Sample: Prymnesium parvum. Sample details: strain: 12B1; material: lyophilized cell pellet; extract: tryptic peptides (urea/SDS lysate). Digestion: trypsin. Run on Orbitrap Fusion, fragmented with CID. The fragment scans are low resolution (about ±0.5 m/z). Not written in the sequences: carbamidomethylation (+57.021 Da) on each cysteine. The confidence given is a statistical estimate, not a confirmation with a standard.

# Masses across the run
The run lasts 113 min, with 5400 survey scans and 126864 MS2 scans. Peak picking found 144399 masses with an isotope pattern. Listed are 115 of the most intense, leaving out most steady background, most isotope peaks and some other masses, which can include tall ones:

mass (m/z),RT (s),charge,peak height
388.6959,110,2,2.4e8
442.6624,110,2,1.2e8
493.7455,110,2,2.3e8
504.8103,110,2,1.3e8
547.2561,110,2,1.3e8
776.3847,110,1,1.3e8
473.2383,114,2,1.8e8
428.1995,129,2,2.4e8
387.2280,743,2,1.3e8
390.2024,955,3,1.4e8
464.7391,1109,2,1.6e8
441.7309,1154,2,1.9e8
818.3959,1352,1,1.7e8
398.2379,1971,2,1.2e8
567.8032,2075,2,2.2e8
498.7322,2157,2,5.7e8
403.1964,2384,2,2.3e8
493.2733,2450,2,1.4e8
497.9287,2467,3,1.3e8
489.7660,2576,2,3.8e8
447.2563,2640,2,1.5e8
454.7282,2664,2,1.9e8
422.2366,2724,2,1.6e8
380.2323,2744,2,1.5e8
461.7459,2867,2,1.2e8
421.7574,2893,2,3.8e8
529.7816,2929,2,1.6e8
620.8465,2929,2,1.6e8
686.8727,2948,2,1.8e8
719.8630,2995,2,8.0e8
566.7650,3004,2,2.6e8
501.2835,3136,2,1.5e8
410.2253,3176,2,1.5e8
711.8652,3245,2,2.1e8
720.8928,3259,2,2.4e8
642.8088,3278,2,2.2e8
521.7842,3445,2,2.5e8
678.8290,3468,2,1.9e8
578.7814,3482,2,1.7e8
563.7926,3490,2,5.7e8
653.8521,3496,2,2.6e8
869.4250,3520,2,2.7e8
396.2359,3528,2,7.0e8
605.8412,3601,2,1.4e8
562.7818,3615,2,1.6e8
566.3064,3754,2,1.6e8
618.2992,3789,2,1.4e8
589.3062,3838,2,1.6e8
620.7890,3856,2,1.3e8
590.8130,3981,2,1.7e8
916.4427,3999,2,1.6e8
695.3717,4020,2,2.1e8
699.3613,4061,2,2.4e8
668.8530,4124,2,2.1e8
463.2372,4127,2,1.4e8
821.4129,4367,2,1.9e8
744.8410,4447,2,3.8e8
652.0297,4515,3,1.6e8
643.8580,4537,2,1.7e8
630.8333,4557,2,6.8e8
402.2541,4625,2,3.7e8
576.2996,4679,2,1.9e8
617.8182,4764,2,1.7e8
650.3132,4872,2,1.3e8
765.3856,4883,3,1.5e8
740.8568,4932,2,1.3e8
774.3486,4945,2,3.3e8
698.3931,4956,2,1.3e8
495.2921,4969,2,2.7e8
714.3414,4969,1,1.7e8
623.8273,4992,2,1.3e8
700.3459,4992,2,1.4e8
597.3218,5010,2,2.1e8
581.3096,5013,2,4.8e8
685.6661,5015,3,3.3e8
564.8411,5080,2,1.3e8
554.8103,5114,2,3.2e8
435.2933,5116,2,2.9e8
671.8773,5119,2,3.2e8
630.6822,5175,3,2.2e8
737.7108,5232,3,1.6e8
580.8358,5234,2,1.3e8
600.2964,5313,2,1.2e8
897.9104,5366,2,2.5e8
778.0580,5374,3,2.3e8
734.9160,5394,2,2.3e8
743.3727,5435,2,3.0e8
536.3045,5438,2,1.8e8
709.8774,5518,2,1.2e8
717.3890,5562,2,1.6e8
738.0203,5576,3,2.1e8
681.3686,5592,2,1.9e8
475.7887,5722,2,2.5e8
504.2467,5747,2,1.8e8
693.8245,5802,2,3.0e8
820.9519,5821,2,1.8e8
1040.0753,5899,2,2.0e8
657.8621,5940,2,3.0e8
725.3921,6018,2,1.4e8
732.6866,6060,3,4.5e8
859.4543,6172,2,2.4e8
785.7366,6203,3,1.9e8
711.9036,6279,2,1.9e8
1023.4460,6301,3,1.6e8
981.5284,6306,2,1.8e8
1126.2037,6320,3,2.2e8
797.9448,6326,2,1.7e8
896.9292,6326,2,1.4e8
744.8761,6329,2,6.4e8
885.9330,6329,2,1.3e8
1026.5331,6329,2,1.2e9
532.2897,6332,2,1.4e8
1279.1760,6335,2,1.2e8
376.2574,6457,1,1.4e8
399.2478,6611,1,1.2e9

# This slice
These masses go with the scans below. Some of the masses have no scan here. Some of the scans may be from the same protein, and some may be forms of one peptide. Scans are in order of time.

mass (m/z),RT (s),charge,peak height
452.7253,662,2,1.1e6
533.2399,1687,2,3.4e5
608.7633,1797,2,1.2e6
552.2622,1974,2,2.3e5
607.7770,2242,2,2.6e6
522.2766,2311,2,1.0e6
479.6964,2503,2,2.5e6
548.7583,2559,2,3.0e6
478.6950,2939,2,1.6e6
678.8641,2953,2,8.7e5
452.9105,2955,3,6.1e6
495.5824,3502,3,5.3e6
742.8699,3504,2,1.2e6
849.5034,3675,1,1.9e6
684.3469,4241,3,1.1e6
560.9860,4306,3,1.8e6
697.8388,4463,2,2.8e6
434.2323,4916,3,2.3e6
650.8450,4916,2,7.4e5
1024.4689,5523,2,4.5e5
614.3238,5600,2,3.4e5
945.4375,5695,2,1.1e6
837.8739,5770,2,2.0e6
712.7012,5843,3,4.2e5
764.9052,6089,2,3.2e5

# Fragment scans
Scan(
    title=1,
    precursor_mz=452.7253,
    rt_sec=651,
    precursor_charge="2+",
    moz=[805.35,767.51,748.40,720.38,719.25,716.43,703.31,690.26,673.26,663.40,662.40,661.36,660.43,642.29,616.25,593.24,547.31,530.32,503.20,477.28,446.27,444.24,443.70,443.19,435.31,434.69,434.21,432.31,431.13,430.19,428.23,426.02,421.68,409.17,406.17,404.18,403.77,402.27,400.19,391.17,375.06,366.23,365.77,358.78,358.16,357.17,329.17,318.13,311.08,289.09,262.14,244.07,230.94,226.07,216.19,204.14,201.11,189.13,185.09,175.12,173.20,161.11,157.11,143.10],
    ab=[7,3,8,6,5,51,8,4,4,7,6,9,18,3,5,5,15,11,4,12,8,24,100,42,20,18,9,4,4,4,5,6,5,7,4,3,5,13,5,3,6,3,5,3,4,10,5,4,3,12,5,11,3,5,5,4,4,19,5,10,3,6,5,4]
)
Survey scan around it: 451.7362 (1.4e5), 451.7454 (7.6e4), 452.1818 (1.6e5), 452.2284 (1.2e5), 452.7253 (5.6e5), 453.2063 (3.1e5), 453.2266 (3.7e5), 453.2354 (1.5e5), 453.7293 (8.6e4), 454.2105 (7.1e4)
Peak annotations: [(175.12, "y1+"), (289.09, "y2+"), (402.27, "y3+"), (530.32, "y4+"), (716.43, "y6+"), (189.13, "b2+"), (503.20, "b5+"), (616.25, "b6+"), (157.11, "y1-H2O+"), (642.29, "y5-NH3+"), (357.17, "b4-H2O+"), (161.11, "a2+"), (443.70, "precursor-H2O++")]
Suggested sequence: STGEQLNR
Confidence: 0.99

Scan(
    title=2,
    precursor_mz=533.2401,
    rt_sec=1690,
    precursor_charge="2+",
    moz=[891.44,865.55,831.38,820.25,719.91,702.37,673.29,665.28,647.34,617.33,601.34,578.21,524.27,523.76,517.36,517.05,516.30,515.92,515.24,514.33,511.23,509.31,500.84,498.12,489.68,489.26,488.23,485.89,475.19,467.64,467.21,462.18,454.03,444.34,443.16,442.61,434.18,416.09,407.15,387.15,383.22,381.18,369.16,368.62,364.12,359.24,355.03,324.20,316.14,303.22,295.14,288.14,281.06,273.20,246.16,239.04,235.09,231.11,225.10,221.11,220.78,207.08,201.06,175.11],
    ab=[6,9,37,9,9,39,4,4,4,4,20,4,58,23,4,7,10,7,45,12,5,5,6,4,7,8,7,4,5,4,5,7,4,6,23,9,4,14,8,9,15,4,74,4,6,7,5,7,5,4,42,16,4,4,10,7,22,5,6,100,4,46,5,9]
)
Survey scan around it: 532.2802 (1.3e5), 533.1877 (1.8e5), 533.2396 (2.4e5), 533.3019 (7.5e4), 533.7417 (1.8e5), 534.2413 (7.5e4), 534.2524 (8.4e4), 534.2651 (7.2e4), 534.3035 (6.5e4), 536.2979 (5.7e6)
Peak annotations: [(175.11, "y1+"), (246.16, "y2+"), (383.22, "y3+"), (514.33, "y4+"), (601.34, "y5+"), (702.37, "y6+"), (831.38, "y7+"), (416.09, "y7++"), (489.68, "y8++"), (235.09, "b2+"), (364.12, "b3+"), (820.25, "b7+"), (891.44, "b8+"), (407.15, "y7-H2O++"), (665.28, "b6-H2O+"), (207.08, "a2+"), (524.27, "precursor-H2O++")]
Suggested sequence: SFETSMHAR
Confidence: 0.99

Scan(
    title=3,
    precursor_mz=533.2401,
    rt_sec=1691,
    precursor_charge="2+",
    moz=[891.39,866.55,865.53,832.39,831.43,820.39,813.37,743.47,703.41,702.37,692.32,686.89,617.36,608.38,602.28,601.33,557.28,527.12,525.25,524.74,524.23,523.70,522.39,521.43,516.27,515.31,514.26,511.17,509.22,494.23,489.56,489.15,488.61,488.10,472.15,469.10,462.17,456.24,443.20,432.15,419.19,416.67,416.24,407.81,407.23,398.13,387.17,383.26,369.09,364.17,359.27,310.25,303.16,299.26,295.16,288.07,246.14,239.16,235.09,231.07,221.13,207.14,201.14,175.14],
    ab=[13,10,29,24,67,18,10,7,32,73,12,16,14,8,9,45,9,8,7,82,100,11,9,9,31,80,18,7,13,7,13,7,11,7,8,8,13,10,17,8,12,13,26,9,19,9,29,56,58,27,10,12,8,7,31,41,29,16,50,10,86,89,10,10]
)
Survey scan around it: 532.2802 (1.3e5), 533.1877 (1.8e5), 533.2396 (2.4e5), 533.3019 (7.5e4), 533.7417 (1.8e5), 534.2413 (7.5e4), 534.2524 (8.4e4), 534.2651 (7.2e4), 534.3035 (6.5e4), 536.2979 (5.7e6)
Same precursor as scan 2 and at about the same time. The peaks in common include that scan's y1+, y2+, y3+, y4+, y5+, y6+, y7+ and y7++.
Peak annotations: [(175.14, "y1+"), (246.14, "y2+"), (383.26, "y3+"), (514.26, "y4+"), (601.33, "y5+"), (702.37, "y6+"), (831.43, "y7+"), (416.24, "y7++"), (235.09, "b2+"), (364.17, "b3+"), (820.39, "b7+"), (891.39, "b8+"), (813.37, "y7-H2O+"), (207.14, "a2+"), (524.23, "precursor-H2O++"), (602.28, "y5+ isotope"), (703.41, "y6+ isotope"), (832.39, "y7+ isotope")]
Suggested sequence: SFETSMHAR
Confidence: 0.99

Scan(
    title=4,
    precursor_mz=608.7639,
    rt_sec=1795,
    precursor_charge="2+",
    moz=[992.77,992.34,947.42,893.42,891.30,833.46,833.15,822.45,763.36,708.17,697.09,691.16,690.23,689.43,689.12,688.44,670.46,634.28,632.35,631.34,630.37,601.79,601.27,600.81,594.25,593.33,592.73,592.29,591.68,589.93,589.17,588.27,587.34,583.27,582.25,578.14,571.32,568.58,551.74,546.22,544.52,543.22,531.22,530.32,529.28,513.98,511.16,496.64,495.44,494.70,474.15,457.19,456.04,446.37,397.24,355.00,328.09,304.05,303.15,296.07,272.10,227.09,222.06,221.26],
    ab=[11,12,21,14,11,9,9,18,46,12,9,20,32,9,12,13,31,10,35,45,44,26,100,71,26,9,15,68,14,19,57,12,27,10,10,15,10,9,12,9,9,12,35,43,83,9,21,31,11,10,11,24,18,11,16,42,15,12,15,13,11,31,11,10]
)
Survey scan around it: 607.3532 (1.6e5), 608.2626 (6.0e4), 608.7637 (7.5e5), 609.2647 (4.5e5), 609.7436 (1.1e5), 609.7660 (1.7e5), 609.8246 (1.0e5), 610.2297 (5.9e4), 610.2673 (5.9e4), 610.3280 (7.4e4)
Peak annotations: [(303.15, "y2+"), (529.28, "y4+"), (630.37, "y5+"), (328.09, "b3+"), (456.04, "b4+"), (587.34, "b5+"), (688.44, "b6+"), (588.27, "b5+ isotope")]
Suggested sequence: DPDQMTPEQR
Confidence: 0.99

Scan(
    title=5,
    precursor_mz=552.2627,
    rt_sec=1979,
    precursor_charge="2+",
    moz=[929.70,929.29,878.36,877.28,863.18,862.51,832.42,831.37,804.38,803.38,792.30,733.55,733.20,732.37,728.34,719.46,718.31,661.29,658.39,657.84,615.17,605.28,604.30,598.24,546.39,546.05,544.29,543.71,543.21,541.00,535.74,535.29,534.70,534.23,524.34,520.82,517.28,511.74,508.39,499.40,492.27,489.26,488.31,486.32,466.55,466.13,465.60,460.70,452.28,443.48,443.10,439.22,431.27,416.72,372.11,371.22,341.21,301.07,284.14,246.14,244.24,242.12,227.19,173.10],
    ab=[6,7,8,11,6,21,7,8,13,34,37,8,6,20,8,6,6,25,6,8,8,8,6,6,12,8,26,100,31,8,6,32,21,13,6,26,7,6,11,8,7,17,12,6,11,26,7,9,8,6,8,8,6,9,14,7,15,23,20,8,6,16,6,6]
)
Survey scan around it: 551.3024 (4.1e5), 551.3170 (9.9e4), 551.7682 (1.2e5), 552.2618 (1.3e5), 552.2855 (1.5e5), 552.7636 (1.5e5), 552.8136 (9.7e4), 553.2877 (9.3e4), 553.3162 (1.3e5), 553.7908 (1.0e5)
Peak annotations: [(246.14, "y2+"), (489.26, "y5+"), (604.30, "y6+"), (661.29, "y7+"), (732.37, "y8+"), (803.38, "y9+"), (301.07, "b2+"), (372.11, "b3+"), (443.10, "b4+"), (615.17, "b6+"), (929.29, "b10+"), (371.22, "y4-NH3+"), (284.14, "b2-NH3+"), (598.24, "b6-NH3+"), (543.71, "precursor-H2O++"), (733.20, "y8+ isotope"), (804.38, "y9+ isotope")]
Suggested sequence: WNAAGDTAAAR
Confidence: 0.99

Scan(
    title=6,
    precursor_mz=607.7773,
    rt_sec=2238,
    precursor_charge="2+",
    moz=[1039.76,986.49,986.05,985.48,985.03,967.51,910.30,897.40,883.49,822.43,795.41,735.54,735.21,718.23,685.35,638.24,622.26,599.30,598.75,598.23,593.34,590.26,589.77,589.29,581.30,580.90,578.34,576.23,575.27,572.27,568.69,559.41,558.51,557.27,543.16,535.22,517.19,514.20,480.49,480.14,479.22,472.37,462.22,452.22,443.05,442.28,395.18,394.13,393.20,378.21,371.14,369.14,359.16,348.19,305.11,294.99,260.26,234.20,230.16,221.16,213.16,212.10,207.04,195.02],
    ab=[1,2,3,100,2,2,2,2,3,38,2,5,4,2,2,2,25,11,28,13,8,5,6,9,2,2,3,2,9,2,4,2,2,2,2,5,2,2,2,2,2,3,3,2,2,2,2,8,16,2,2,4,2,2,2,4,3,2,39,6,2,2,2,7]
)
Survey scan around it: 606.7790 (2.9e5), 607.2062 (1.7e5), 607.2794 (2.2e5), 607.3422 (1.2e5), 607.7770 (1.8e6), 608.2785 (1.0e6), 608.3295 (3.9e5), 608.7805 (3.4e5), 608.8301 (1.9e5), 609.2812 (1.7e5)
Peak annotations: [(234.20, "y2+"), (305.11, "y3+"), (535.22, "y5+"), (622.26, "y6+"), (822.43, "y8+"), (985.48, "y9+"), (557.27, "y10++"), (230.16, "b2+"), (393.20, "b3+"), (593.34, "b5+"), (795.41, "b7+"), (517.19, "y5-H2O+"), (967.51, "y9-H2O+"), (212.10, "b2-H2O+"), (462.22, "b4-H2O+"), (575.27, "b5-H2O+"), (598.75, "precursor-H2O++")]
Suggested sequence: TQYSLSDDASK
Confidence: 0.99

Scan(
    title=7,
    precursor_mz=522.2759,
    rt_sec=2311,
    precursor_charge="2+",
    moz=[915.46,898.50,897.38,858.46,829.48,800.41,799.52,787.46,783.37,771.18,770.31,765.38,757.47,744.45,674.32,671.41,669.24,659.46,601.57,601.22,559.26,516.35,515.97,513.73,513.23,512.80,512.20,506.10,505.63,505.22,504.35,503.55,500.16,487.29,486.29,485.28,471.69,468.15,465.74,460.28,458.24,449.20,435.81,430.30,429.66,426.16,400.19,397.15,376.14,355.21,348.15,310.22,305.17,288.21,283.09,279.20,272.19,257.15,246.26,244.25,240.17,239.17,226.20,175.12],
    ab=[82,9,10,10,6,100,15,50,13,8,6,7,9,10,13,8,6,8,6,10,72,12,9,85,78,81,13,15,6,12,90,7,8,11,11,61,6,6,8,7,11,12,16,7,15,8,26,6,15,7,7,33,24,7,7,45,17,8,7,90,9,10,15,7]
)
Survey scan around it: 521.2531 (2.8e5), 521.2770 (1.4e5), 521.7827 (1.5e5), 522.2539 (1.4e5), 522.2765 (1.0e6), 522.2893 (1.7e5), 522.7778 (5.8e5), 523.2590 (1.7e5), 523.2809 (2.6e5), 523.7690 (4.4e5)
Peak annotations: [(244.25, "y2+"), (559.26, "y4+"), (674.32, "y5+"), (787.46, "y6+"), (915.46, "y7+"), (458.24, "y7++"), (257.15, "b2+"), (485.28, "b4+"), (671.41, "b5+"), (800.41, "b6+"), (897.38, "b7+"), (226.20, "y2-H2O+"), (355.21, "y3-H2O+"), (770.31, "y6-NH3+"), (239.17, "b2-H2O+"), (783.37, "b6-NH3+"), (449.20, "b7++ or y7-H2O++"), (512.80, "precursor-H2O++"), (486.29, "b4+ isotope")]
Suggested sequence: KQLDWEPK
Confidence: 0.99

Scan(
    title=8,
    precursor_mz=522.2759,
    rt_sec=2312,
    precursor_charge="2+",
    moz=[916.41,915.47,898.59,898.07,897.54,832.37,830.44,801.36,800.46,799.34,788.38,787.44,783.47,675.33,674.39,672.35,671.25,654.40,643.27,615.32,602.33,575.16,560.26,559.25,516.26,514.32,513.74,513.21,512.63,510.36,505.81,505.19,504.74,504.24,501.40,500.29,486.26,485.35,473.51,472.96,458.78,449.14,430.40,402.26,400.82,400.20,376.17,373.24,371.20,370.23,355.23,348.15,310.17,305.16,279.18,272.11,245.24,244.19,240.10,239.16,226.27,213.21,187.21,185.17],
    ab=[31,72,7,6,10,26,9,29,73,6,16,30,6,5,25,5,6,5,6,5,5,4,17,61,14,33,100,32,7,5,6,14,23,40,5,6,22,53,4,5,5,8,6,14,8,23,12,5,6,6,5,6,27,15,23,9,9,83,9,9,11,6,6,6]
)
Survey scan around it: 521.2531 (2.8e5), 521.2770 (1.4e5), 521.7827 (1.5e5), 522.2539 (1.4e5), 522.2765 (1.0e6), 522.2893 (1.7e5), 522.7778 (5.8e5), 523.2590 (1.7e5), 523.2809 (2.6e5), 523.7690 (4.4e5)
The same precursor as scan 7 and at about the same time. The peaks in common include that scan's b5+, b6+, b7+, y2+, y4+, y5+, y6+ and y7+.
Peak annotations: [(244.19, "y2+"), (373.24, "y3+"), (559.25, "y4+"), (674.39, "y5+"), (787.44, "y6+"), (915.47, "y7+"), (370.23, "b3+"), (485.35, "b4+"), (671.25, "b5+"), (800.46, "b6+"), (897.54, "b7+"), (226.27, "y2-H2O+"), (355.23, "y3-H2O+"), (239.16, "b2-H2O+"), (240.10, "b2-NH3+"), (654.40, "b5-NH3+"), (783.47, "b6-NH3+"), (513.74, "precursor-H2O++"), (486.26, "b4+ isotope"), (560.26, "y4+ isotope"), (675.33, "y5+ isotope"), (788.38, "y6+ isotope"), (801.36, "b6+ isotope"), (916.41, "y7+ isotope")]
Suggested sequence: KQLDWEPK
Confidence: 0.99

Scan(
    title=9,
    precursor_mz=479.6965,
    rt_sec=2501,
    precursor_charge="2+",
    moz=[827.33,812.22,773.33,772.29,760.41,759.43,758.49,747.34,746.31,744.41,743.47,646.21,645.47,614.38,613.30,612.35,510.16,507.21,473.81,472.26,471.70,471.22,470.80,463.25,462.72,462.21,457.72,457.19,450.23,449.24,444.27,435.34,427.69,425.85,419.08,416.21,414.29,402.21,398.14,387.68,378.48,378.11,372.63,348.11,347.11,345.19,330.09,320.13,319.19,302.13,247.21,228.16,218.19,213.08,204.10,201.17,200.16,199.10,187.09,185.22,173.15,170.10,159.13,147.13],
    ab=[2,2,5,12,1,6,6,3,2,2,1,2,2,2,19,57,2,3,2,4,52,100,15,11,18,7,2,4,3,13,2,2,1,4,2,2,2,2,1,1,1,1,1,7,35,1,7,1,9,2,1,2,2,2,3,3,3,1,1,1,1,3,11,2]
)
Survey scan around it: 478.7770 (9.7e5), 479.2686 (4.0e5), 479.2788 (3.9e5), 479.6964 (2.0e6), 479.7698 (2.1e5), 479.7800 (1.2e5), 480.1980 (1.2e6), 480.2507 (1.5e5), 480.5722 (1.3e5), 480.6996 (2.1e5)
Peak annotations: [(449.24, "y4+"), (612.35, "y5+"), (772.29, "y6+"), (347.11, "b2+"), (510.16, "b3+"), (812.22, "b6+"), (200.16, "y2-H2O+"), (319.19, "a2+"), (470.80, "precursor-H2O++"), (450.23, "y4+ isotope"), (613.30, "y5+ isotope"), (773.33, "y6+ isotope")]
Suggested sequence: WCYACAK
Confidence: 0.99

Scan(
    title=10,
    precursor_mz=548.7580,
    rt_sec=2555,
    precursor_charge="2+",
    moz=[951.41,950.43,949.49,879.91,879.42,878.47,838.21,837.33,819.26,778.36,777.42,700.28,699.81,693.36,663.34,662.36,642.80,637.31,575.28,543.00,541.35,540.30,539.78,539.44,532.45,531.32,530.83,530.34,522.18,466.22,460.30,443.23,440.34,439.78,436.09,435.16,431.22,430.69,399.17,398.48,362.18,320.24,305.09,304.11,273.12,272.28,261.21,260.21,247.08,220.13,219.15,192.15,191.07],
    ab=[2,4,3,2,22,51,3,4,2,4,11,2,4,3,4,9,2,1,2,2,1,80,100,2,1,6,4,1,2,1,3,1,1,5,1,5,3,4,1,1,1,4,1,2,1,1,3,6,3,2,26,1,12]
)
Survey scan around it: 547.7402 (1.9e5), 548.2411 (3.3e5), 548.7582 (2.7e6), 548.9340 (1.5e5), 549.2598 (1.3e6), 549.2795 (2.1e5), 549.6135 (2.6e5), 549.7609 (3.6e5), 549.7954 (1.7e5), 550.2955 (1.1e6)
Peak annotations: [(260.21, "y2+"), (460.30, "y4+"), (575.28, "y5+"), (662.36, "y6+"), (777.42, "y7+"), (878.47, "y8+"), (439.78, "y8++"), (949.49, "y9+"), (219.15, "b2+"), (320.24, "b3+"), (435.16, "b4+"), (637.31, "b6+"), (837.33, "b8+"), (950.43, "b9+"), (191.07, "a2+"), (539.78, "precursor-H2O++"), (436.09, "b4+ isotope"), (663.34, "y6+ isotope"), (778.36, "y7+ isotope"), (838.21, "b8+ isotope"), (879.42, "y8+ isotope"), (951.41, "b9+ isotope")]
Suggested sequence: FATDSDAELK
Confidence: 0.99

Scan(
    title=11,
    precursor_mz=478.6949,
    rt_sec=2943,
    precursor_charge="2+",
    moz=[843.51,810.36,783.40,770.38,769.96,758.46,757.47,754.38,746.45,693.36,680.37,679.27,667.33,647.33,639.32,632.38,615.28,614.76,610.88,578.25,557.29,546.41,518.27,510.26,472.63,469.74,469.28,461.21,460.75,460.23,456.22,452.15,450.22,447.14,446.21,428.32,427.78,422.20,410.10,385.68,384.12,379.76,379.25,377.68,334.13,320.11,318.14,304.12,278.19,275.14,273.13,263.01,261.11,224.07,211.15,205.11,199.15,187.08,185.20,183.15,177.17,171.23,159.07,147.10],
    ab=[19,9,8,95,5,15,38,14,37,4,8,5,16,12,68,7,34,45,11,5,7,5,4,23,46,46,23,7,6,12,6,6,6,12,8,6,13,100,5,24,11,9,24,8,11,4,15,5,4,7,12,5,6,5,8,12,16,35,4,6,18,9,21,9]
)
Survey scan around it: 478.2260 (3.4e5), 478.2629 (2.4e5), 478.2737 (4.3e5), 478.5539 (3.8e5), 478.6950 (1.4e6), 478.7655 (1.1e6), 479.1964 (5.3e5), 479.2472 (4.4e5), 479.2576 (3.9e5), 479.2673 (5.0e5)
Peak annotations: [(147.10, "y1+"), (278.19, "y2+"), (379.25, "y3+"), (510.26, "y4+"), (639.32, "y5+"), (770.38, "y6+"), (385.68, "y6++"), (187.08, "b2+"), (318.14, "b3+"), (447.14, "b4+"), (578.25, "b5+"), (679.27, "b6+"), (810.36, "b7+"), (261.11, "y2-NH3+"), (159.07, "a2+"), (469.74, "precursor-H2O++")]
Suggested sequence: DAMEMTMK
Confidence: 0.99

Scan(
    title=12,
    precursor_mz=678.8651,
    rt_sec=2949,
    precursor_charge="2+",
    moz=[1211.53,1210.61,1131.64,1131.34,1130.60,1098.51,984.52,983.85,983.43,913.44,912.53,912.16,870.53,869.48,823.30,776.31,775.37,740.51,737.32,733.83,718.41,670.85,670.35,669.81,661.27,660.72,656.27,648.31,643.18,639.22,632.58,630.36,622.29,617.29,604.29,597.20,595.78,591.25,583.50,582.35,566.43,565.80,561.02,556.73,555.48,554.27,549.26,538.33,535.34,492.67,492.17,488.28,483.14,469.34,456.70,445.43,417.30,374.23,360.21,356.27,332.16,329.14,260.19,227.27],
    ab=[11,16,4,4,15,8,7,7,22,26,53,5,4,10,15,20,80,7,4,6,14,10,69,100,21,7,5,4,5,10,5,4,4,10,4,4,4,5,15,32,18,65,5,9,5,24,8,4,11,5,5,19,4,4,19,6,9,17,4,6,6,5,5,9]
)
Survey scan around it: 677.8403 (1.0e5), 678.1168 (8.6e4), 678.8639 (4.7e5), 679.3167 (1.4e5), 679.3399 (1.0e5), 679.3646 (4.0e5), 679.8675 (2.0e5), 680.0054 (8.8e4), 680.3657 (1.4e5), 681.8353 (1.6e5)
Peak annotations: [(260.19, "y2+"), (488.28, "y4+"), (617.29, "y5+"), (718.41, "y6+"), (775.37, "y7+"), (912.53, "y8+"), (456.70, "y8++"), (983.43, "y9+"), (1130.60, "y10+"), (565.80, "y10++"), (227.27, "b2+"), (582.35, "b5+"), (639.22, "b6+"), (740.51, "b7+"), (869.48, "b8+"), (549.26, "b10++"), (1210.61, "b11+"), (556.73, "y10-H2O++"), (417.30, "a4+"), (554.27, "a5+"), (374.23, "y3+ or b3+"), (669.81, "precursor-H2O++"), (583.50, "b5+ isotope"), (776.31, "y7+ isotope"), (870.53, "b8+ isotope"), (913.44, "y8+ isotope"), (1211.53, "b11+ isotope")]
Suggested sequence: LIFAHGTENNLK
Confidence: 0.99

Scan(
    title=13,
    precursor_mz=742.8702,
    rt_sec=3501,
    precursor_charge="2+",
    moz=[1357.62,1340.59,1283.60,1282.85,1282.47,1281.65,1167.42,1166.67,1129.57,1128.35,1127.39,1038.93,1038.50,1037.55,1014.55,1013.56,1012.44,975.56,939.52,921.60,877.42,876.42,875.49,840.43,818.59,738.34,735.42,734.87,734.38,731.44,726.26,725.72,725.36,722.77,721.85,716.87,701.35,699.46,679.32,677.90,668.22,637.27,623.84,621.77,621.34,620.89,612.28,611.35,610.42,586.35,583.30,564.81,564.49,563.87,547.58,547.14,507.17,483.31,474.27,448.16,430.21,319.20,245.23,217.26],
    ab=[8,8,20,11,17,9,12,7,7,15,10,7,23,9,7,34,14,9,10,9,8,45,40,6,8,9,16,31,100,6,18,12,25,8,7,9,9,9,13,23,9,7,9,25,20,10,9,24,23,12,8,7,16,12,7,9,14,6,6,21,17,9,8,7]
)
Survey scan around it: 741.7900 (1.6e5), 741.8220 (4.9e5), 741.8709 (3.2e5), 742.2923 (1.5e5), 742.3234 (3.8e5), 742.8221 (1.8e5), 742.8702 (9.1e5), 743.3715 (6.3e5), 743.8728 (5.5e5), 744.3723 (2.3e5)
Peak annotations: [(319.20, "y3+"), (448.16, "y4+"), (547.14, "y5+"), (818.59, "y8+"), (875.49, "y9+"), (1012.44, "y10+"), (1127.39, "y11+"), (564.49, "y11++"), (620.89, "y12++"), (245.23, "b2+"), (610.42, "b5+"), (738.34, "b7+"), (1037.55, "b10+"), (1166.67, "b11+"), (1281.65, "b12+"), (430.21, "y4-H2O+"), (217.26, "a2+")]
Suggested sequence: MLLDHGATVVEDGK
Confidence: 0.99

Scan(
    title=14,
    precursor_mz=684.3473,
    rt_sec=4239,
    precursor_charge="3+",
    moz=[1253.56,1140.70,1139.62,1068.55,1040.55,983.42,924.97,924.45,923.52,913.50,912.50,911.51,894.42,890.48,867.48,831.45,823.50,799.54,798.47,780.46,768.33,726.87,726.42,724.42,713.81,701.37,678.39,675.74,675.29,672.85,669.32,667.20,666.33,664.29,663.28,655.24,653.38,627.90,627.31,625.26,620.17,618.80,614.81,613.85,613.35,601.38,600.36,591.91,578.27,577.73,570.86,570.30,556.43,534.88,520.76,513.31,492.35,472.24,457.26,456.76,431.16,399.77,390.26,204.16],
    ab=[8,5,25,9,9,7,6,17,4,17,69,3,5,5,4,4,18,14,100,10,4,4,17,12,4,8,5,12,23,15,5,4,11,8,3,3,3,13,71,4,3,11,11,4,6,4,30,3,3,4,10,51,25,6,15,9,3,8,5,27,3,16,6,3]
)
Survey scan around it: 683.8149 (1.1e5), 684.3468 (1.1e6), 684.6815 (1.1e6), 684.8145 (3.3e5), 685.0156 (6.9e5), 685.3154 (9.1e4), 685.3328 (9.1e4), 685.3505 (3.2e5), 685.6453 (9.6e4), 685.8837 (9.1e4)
Peak annotations: [(204.16, "y2+"), (390.26, "y4+"), (600.36, "y6+"), (701.37, "y7+"), (798.47, "y8+"), (399.77, "y8++"), (912.50, "y9+"), (456.76, "y9++"), (1068.55, "y11+"), (534.88, "y11++"), (614.81, "y12++"), (664.29, "y13++"), (713.81, "y14++"), (625.26, "b6+"), (724.42, "b7+"), (823.50, "b8+"), (983.42, "b9+"), (492.35, "b9++"), (1040.55, "b10+"), (520.76, "b10++"), (1139.62, "b11+"), (570.30, "b11++"), (1253.56, "b12+"), (627.31, "b12++"), (675.74, "b13++"), (726.42, "b14++"), (831.45, "b16++"), (924.45, "b18++"), (780.46, "y8-H2O+"), (894.42, "y9-H2O+"), (618.80, "b12-NH3++ or b12-H2O++"), (678.39, "precursor-H2O+++"), (601.38, "y6+ isotope"), (799.54, "y8+ isotope"), (1140.70, "b11+ isotope")]
Suggested sequence: APGHYVVVCGVNPTPLGEGK
Confidence: 0.99

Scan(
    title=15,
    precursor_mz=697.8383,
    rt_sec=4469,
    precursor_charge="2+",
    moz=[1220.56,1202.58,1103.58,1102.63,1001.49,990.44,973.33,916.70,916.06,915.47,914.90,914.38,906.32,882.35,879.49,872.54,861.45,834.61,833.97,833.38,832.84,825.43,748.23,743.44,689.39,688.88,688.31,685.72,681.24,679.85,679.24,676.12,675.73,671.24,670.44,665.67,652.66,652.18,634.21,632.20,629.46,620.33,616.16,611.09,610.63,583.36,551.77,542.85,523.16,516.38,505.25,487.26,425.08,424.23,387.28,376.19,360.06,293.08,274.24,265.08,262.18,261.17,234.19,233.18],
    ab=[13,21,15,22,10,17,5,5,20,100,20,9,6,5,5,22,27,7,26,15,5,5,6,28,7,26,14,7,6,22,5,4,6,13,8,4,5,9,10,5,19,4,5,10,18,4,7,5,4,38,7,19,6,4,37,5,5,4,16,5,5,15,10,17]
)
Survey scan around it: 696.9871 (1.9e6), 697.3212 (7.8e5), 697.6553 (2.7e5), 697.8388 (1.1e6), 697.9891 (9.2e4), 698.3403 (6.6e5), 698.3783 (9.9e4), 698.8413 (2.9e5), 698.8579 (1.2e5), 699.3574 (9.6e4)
Peak annotations: [(274.24, "y2+"), (387.28, "y3+"), (516.38, "y4+"), (629.46, "y5+"), (743.44, "y6+"), (872.54, "y7+"), (1001.49, "y8+"), (1102.63, "y9+"), (551.77, "y9++"), (293.08, "b2+"), (523.16, "b4+"), (652.18, "b5+"), (879.49, "b7+"), (1220.56, "b10+"), (376.19, "b3-H2O+"), (505.25, "b4-H2O+"), (634.21, "b5-H2O+"), (748.23, "b6-H2O+"), (861.45, "b7-H2O+"), (990.44, "b8-H2O+"), (1202.58, "b10-H2O+"), (265.08, "a2+"), (688.88, "precursor-H2O++")]
Suggested sequence: EYTEENLELVR
Confidence: 0.99

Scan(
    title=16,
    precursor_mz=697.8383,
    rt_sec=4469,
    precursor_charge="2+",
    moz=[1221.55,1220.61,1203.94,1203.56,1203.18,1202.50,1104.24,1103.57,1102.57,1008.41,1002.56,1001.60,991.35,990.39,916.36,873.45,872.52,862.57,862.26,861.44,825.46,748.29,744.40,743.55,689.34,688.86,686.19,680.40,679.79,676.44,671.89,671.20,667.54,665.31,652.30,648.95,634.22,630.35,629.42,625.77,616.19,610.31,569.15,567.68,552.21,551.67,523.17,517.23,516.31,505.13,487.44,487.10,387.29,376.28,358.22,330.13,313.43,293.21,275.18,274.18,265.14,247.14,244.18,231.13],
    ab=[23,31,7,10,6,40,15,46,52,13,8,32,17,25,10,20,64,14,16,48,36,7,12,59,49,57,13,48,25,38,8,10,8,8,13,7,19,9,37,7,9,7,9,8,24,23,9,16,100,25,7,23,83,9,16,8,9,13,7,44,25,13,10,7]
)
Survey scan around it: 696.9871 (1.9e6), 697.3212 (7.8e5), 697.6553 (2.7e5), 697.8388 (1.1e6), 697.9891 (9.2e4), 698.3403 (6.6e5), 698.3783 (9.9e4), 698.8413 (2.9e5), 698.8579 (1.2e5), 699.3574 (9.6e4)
Same precursor as scan 15 and at about the same time. The peaks in common include that scan's y2+, y3+, y4+, y5+, y6+, y7+, y8+ and y9+.
Peak annotations: [(274.18, "y2+"), (387.29, "y3+"), (516.31, "y4+"), (629.42, "y5+"), (743.55, "y6+"), (872.52, "y7+"), (1001.60, "y8+"), (1102.57, "y9+"), (293.21, "b2+"), (523.17, "b4+"), (652.30, "b5+"), (1008.41, "b8+"), (1220.61, "b10+"), (376.28, "b3-H2O+"), (505.13, "b4-H2O+"), (634.22, "b5-H2O+"), (748.29, "b6-H2O+"), (990.39, "b8-H2O+"), (265.14, "a2+"), (688.86, "precursor-H2O++"), (517.23, "y4+ isotope"), (630.35, "y5+ isotope"), (744.40, "y6+ isotope"), (873.45, "y7+ isotope"), (991.35, "b8-H2O+ isotope"), (1002.56, "y8+ isotope"), (1103.57, "y9+ isotope"), (1221.55, "b10+ isotope")]
Suggested sequence: EYTEENLELVR
Confidence: 0.99

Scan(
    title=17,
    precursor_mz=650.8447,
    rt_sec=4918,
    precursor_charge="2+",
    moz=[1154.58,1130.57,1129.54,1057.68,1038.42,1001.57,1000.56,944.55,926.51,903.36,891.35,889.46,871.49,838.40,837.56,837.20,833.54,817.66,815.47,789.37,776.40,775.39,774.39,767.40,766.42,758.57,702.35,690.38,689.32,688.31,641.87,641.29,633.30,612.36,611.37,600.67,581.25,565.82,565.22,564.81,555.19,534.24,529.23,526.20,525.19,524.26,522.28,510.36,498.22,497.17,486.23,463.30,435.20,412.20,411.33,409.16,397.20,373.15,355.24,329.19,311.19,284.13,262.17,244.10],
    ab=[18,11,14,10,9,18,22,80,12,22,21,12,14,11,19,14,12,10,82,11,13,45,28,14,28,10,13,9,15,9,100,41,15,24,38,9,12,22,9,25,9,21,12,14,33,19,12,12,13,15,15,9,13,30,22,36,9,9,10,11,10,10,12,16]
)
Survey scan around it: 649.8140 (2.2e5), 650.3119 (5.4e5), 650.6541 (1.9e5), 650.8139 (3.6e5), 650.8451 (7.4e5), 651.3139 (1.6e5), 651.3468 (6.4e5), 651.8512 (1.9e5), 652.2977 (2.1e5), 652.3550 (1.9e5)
Peak annotations: [(284.13, "y2+"), (397.20, "y3+"), (510.36, "y4+"), (611.37, "y5+"), (758.57, "y6+"), (815.47, "y7+"), (944.55, "y8+"), (1057.68, "y9+"), (564.81, "y10++"), (244.10, "b3+"), (486.23, "b5+"), (1154.58, "b11+"), (926.51, "y8-H2O+"), (525.19, "b6-H2O+"), (329.19, "a4+"), (641.87, "precursor-H2O++"), (526.20, "b6-H2O+ isotope")]
Suggested sequence: GDAIEGFTLLHK
Confidence: 0.99

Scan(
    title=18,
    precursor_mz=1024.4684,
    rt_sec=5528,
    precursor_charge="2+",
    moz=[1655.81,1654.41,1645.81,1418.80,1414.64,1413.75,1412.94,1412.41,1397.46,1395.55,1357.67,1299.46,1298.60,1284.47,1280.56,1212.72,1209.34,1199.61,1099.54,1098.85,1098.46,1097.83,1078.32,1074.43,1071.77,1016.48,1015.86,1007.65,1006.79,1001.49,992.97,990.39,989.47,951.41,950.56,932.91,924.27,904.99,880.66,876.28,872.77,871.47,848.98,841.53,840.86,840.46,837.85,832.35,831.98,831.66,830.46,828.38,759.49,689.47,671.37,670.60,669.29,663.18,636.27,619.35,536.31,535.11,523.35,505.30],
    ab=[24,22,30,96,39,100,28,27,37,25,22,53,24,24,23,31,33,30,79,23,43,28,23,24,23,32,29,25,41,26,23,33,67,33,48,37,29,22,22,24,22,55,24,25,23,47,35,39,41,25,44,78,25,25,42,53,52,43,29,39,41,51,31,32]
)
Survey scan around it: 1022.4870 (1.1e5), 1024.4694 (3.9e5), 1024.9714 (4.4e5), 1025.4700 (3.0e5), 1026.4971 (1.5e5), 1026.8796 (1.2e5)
Peak annotations: [(535.11, "y4+"), (663.18, "y5+"), (950.56, "y8+"), (1298.60, "y11+"), (1412.41, "y12+"), (523.35, "b5+"), (636.27, "b6+"), (1098.46, "b10+"), (1199.61, "b11+"), (1280.56, "y11-H2O+"), (1395.55, "y12-NH3+"), (619.35, "b6-NH3+"), (1357.67, "a13+")]
Suggested sequence: [-17.0265]-QPVNTINSNFTDAQDCIK
Confidence: 0.99

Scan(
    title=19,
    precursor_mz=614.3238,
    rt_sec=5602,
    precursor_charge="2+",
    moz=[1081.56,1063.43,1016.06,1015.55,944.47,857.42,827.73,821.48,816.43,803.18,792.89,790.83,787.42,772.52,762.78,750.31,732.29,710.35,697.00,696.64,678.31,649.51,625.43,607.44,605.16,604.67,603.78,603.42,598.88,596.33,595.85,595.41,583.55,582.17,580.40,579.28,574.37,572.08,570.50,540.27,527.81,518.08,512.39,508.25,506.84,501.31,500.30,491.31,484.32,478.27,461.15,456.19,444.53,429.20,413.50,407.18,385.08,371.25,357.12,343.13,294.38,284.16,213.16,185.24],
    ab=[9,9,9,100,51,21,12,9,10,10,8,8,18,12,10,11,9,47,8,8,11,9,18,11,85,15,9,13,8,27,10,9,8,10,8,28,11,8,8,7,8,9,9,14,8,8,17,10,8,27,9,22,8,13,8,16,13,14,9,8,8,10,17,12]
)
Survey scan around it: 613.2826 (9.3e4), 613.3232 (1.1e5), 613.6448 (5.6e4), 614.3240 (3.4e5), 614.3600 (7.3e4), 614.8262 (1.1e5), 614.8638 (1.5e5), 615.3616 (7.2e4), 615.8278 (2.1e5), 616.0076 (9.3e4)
Peak annotations: [(407.18, "y3+"), (478.27, "y4+"), (579.28, "y5+"), (710.35, "y6+"), (857.42, "y7+"), (429.20, "y7++"), (944.47, "y8+"), (1015.55, "y9+"), (508.25, "y9++"), (213.16, "b2+"), (284.16, "b3+"), (371.25, "b4+"), (750.31, "b7+"), (821.48, "b8+"), (1081.56, "b10+"), (500.30, "b5-H2O+"), (732.29, "b7-H2O+"), (1063.43, "b10-H2O+"), (185.24, "a2+"), (343.13, "a4+"), (605.16, "precursor-H2O++"), (580.40, "y5+ isotope")]
Suggested sequence: VLASFMTALM[+15.9949]K
Confidence: 0.99

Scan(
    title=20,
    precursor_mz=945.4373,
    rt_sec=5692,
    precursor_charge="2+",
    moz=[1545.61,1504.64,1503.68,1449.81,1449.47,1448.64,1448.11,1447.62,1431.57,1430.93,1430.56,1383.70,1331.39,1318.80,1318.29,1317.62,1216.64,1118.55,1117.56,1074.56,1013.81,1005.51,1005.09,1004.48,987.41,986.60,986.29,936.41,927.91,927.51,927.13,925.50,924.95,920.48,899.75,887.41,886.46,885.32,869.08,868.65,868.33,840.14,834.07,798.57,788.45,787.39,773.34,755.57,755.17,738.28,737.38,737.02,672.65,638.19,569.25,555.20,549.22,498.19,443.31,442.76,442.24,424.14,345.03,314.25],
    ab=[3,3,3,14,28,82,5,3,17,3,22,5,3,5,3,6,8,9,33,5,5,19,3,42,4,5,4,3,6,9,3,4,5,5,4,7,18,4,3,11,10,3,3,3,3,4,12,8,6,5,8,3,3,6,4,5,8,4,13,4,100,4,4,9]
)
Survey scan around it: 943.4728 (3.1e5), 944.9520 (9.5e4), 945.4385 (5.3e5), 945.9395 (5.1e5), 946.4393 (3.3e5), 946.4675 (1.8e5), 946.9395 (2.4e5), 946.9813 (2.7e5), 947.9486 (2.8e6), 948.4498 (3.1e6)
Peak annotations: [(442.24, "y4+"), (787.39, "y7+"), (1004.48, "y9+"), (1117.56, "y10+"), (1216.64, "y11+"), (1317.62, "y12+"), (1503.68, "y13+"), (773.34, "b6+"), (886.46, "b7+"), (1448.64, "b12+"), (1545.61, "b13+"), (986.60, "y9-H2O+"), (555.20, "b4-H2O+"), (868.33, "b7-H2O+"), (925.50, "b8-H2O+"), (1430.56, "b12-H2O+"), (936.41, "precursor-H2O++"), (887.41, "b7+ isotope"), (1118.55, "y10+ isotope"), (1449.47, "b12+ isotope"), (1504.64, "y13+ isotope")]
Suggested sequence: EQEWTVIGCDMVPPTK
Confidence: 0.99

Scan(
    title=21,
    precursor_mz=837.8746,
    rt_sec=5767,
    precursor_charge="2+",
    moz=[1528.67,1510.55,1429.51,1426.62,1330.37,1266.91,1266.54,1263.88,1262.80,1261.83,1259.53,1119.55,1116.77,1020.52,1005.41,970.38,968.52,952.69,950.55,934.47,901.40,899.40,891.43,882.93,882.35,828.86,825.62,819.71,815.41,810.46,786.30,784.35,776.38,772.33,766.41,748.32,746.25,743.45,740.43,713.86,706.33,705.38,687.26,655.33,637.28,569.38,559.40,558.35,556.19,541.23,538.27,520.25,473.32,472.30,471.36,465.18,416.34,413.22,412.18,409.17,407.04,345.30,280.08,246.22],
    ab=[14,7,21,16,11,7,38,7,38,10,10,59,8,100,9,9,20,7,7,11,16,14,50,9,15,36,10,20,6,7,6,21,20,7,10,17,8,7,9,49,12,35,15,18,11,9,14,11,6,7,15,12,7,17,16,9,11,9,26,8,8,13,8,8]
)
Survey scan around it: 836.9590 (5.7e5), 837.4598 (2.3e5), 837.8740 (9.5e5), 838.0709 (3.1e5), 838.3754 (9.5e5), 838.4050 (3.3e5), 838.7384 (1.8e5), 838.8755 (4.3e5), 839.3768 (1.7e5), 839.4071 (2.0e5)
Peak annotations: [(246.22, "y2+"), (345.30, "y3+"), (416.34, "y4+"), (705.38, "y6+"), (776.38, "y7+"), (891.43, "y8+"), (1020.52, "y9+"), (1119.55, "y10+"), (1266.54, "y11+"), (1426.62, "y12+"), (713.86, "y12++"), (409.17, "b3+"), (556.19, "b4+"), (655.33, "b5+"), (784.35, "b6+"), (899.40, "b7+"), (970.38, "b8+"), (1259.53, "b10+"), (1330.37, "b11+"), (1429.51, "b12+"), (1528.67, "b13+"), (538.27, "b4-H2O+"), (637.28, "b5-H2O+"), (766.41, "b6-H2O+"), (1510.55, "b13-H2O+"), (828.86, "precursor-H2O++"), (706.33, "y6+ isotope")]
Suggested sequence: TFCFVEDACEAVVK
Confidence: 0.99

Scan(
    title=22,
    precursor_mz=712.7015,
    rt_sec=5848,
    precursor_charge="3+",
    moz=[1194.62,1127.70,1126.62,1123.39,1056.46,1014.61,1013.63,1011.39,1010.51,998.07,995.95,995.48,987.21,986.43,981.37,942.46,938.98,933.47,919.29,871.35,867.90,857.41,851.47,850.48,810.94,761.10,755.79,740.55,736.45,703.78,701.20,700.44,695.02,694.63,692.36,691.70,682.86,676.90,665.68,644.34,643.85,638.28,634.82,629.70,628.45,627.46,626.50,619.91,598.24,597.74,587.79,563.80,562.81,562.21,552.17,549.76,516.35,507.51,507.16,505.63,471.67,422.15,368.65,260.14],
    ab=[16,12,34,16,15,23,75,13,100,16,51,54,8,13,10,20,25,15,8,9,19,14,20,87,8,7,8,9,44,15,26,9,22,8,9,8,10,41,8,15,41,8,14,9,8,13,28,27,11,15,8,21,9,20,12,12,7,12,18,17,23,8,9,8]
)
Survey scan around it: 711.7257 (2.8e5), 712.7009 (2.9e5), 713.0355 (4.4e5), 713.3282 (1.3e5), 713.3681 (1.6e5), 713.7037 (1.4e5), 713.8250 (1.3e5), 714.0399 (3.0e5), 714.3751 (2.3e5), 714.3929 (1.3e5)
Peak annotations: [(260.14, "y2+"), (736.45, "y6+"), (850.48, "y7+"), (1010.51, "y8+"), (562.21, "y9++"), (1194.62, "y10+"), (597.74, "y10++"), (471.67, "b9++"), (1013.63, "b10+"), (507.51, "b10++"), (1126.62, "b11+"), (563.80, "b11++"), (643.85, "b12++"), (701.20, "b13++"), (857.41, "b16++"), (938.98, "b17++"), (995.48, "b18++"), (851.47, "y7+ isotope"), (1011.39, "y8+ isotope"), (1014.61, "b10+ isotope"), (1127.70, "b11+ isotope")]
Suggested sequence: KSDTVINLAAICNPSEYIK
Confidence: 0.99

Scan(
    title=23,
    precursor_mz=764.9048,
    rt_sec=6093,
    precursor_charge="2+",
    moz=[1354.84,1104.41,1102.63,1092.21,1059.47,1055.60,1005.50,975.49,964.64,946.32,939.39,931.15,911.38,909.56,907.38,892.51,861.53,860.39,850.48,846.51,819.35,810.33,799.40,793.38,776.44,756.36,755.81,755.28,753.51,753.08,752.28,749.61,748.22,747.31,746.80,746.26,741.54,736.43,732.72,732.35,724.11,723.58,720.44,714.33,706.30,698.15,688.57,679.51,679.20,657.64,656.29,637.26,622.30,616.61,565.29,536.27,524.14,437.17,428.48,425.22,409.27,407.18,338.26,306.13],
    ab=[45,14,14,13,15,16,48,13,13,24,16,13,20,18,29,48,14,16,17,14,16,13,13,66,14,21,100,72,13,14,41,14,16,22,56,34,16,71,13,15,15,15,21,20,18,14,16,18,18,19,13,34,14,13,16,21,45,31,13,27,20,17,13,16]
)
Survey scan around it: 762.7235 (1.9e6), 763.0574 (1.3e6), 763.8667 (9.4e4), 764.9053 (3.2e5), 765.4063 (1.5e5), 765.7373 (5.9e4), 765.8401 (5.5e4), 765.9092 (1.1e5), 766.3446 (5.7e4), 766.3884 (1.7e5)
Peak annotations: [(338.26, "y2+"), (437.17, "y3+"), (565.29, "y4+"), (622.30, "y5+"), (679.20, "y6+"), (793.38, "y7+"), (892.51, "y8+"), (1005.50, "y9+"), (1104.41, "y10+"), (425.22, "b4+"), (524.14, "b5+"), (637.26, "b6+"), (736.43, "b7+"), (850.48, "b8+"), (907.38, "b9+"), (964.64, "b10+"), (1354.84, "b13+"), (776.44, "y7-NH3+"), (407.18, "b4-H2O+"), (946.32, "b10-H2O+"), (755.81, "precursor-H2O++")]
Suggested sequence: [+27.9949]-GEPLVLVNGGQVYR
Confidence: 0.90

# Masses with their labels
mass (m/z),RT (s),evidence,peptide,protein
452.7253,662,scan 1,STGEQLNR,formate--tetrahydrofolate ligase (A0AB34K080)
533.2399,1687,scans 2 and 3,SFETSMHAR,formate--tetrahydrofolate ligase (A0AB34K080)
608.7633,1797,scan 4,DPDQMTPEQR,formate--tetrahydrofolate ligase (A0AB34K080)
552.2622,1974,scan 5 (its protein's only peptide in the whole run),WNAAGDTAAAR,C2 NT-type domain-containing protein (A0AB34IRX6) (rests on one peptide)
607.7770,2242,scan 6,TQYSLSDDASK,formate--tetrahydrofolate ligase (A0AB34K080)
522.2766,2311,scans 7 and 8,KQLDWEPK,NAD-dependent epimerase/dehydratase domain-containing protein (A0AB34J9V3)
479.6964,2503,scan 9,WCYACAK,NAD-dependent epimerase/dehydratase domain-containing protein (A0AB34J9V3)
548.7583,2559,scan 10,FATDSDAELK,formate--tetrahydrofolate ligase (A0AB34K080)
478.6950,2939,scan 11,DAMEMTMK,NAD-dependent epimerase/dehydratase domain-containing protein (A0AB34J9V3)
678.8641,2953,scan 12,LIFAHGTENNLK,NAD-dependent epimerase/dehydratase domain-containing protein (A0AB34J9V3)
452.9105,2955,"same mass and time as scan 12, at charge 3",LIFAHGTENNLK,NAD-dependent epimerase/dehydratase domain-containing protein (A0AB34J9V3)
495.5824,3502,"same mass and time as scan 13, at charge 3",MLLDHGATVVEDGK,Ankyrin repeat protein (A0AB34J4Q2)
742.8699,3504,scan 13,MLLDHGATVVEDGK,Ankyrin repeat protein (A0AB34J4Q2)
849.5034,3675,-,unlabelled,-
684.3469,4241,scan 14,APGHYVVVCGVNPTPLGEGK,formate--tetrahydrofolate ligase (A0AB34K080)
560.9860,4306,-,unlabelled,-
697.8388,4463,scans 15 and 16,EYTEENLELVR,formate--tetrahydrofolate ligase (A0AB34K080)
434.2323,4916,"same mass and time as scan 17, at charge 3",GDAIEGFTLLHK,Ankyrin repeat protein (A0AB34J4Q2)
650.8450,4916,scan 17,GDAIEGFTLLHK,Ankyrin repeat protein (A0AB34J4Q2)
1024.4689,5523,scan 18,[-17.0265]-QPVNTINSNFTDAQDCIK,NAD-dependent epimerase/dehydratase domain-containing protein (A0AB34J9V3)
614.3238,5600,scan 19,VLASFMTALM[+15.9949]K,NAD-dependent epimerase/dehydratase domain-containing protein (A0AB34J9V3)
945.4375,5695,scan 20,EQEWTVIGCDMVPPTK,NAD-dependent epimerase/dehydratase domain-containing protein (A0AB34J9V3)
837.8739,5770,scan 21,TFCFVEDACEAVVK,NAD-dependent epimerase/dehydratase domain-containing protein (A0AB34J9V3)
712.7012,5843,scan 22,KSDTVINLAAICNPSEYIK,NAD-dependent epimerase/dehydratase domain-containing protein (A0AB34J9V3)
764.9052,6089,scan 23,[+27.9949]-GEPLVLVNGGQVYR,NAD-dependent epimerase/dehydratase domain-containing protein (A0AB34J9V3)

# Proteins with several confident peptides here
- Scans 1, 2, 3, 4, 6, 10, 14, 15 and 16: 7 peptides of formate--tetrahydrofolate ligase (AB1Y20_009274, A0AB34K080). These scans cover residues 93-112, 215-223, 233-242, 283-290, 456-466, 493-502 and 605-615 of its 675 residues.
- Scans 7, 8, 9, 11, 12, 18, 19, 20, 21, 22 and 23: 10 peptides of NAD-dependent epimerase/dehydratase domain-containing protein (AB1Y20_002882, A0AB34J9V3). These scans cover residues 27-42, 77-113, 167-173, 179-190, 220-258, 332-339 and 344-351 of its 379 residues.
- Scans 13 and 17: 2 peptides of Ankyrin repeat protein (AB1Y20_006282, A0AB34J4Q2). These scans cover residues 6-17 and 79-92 of its 214 residues.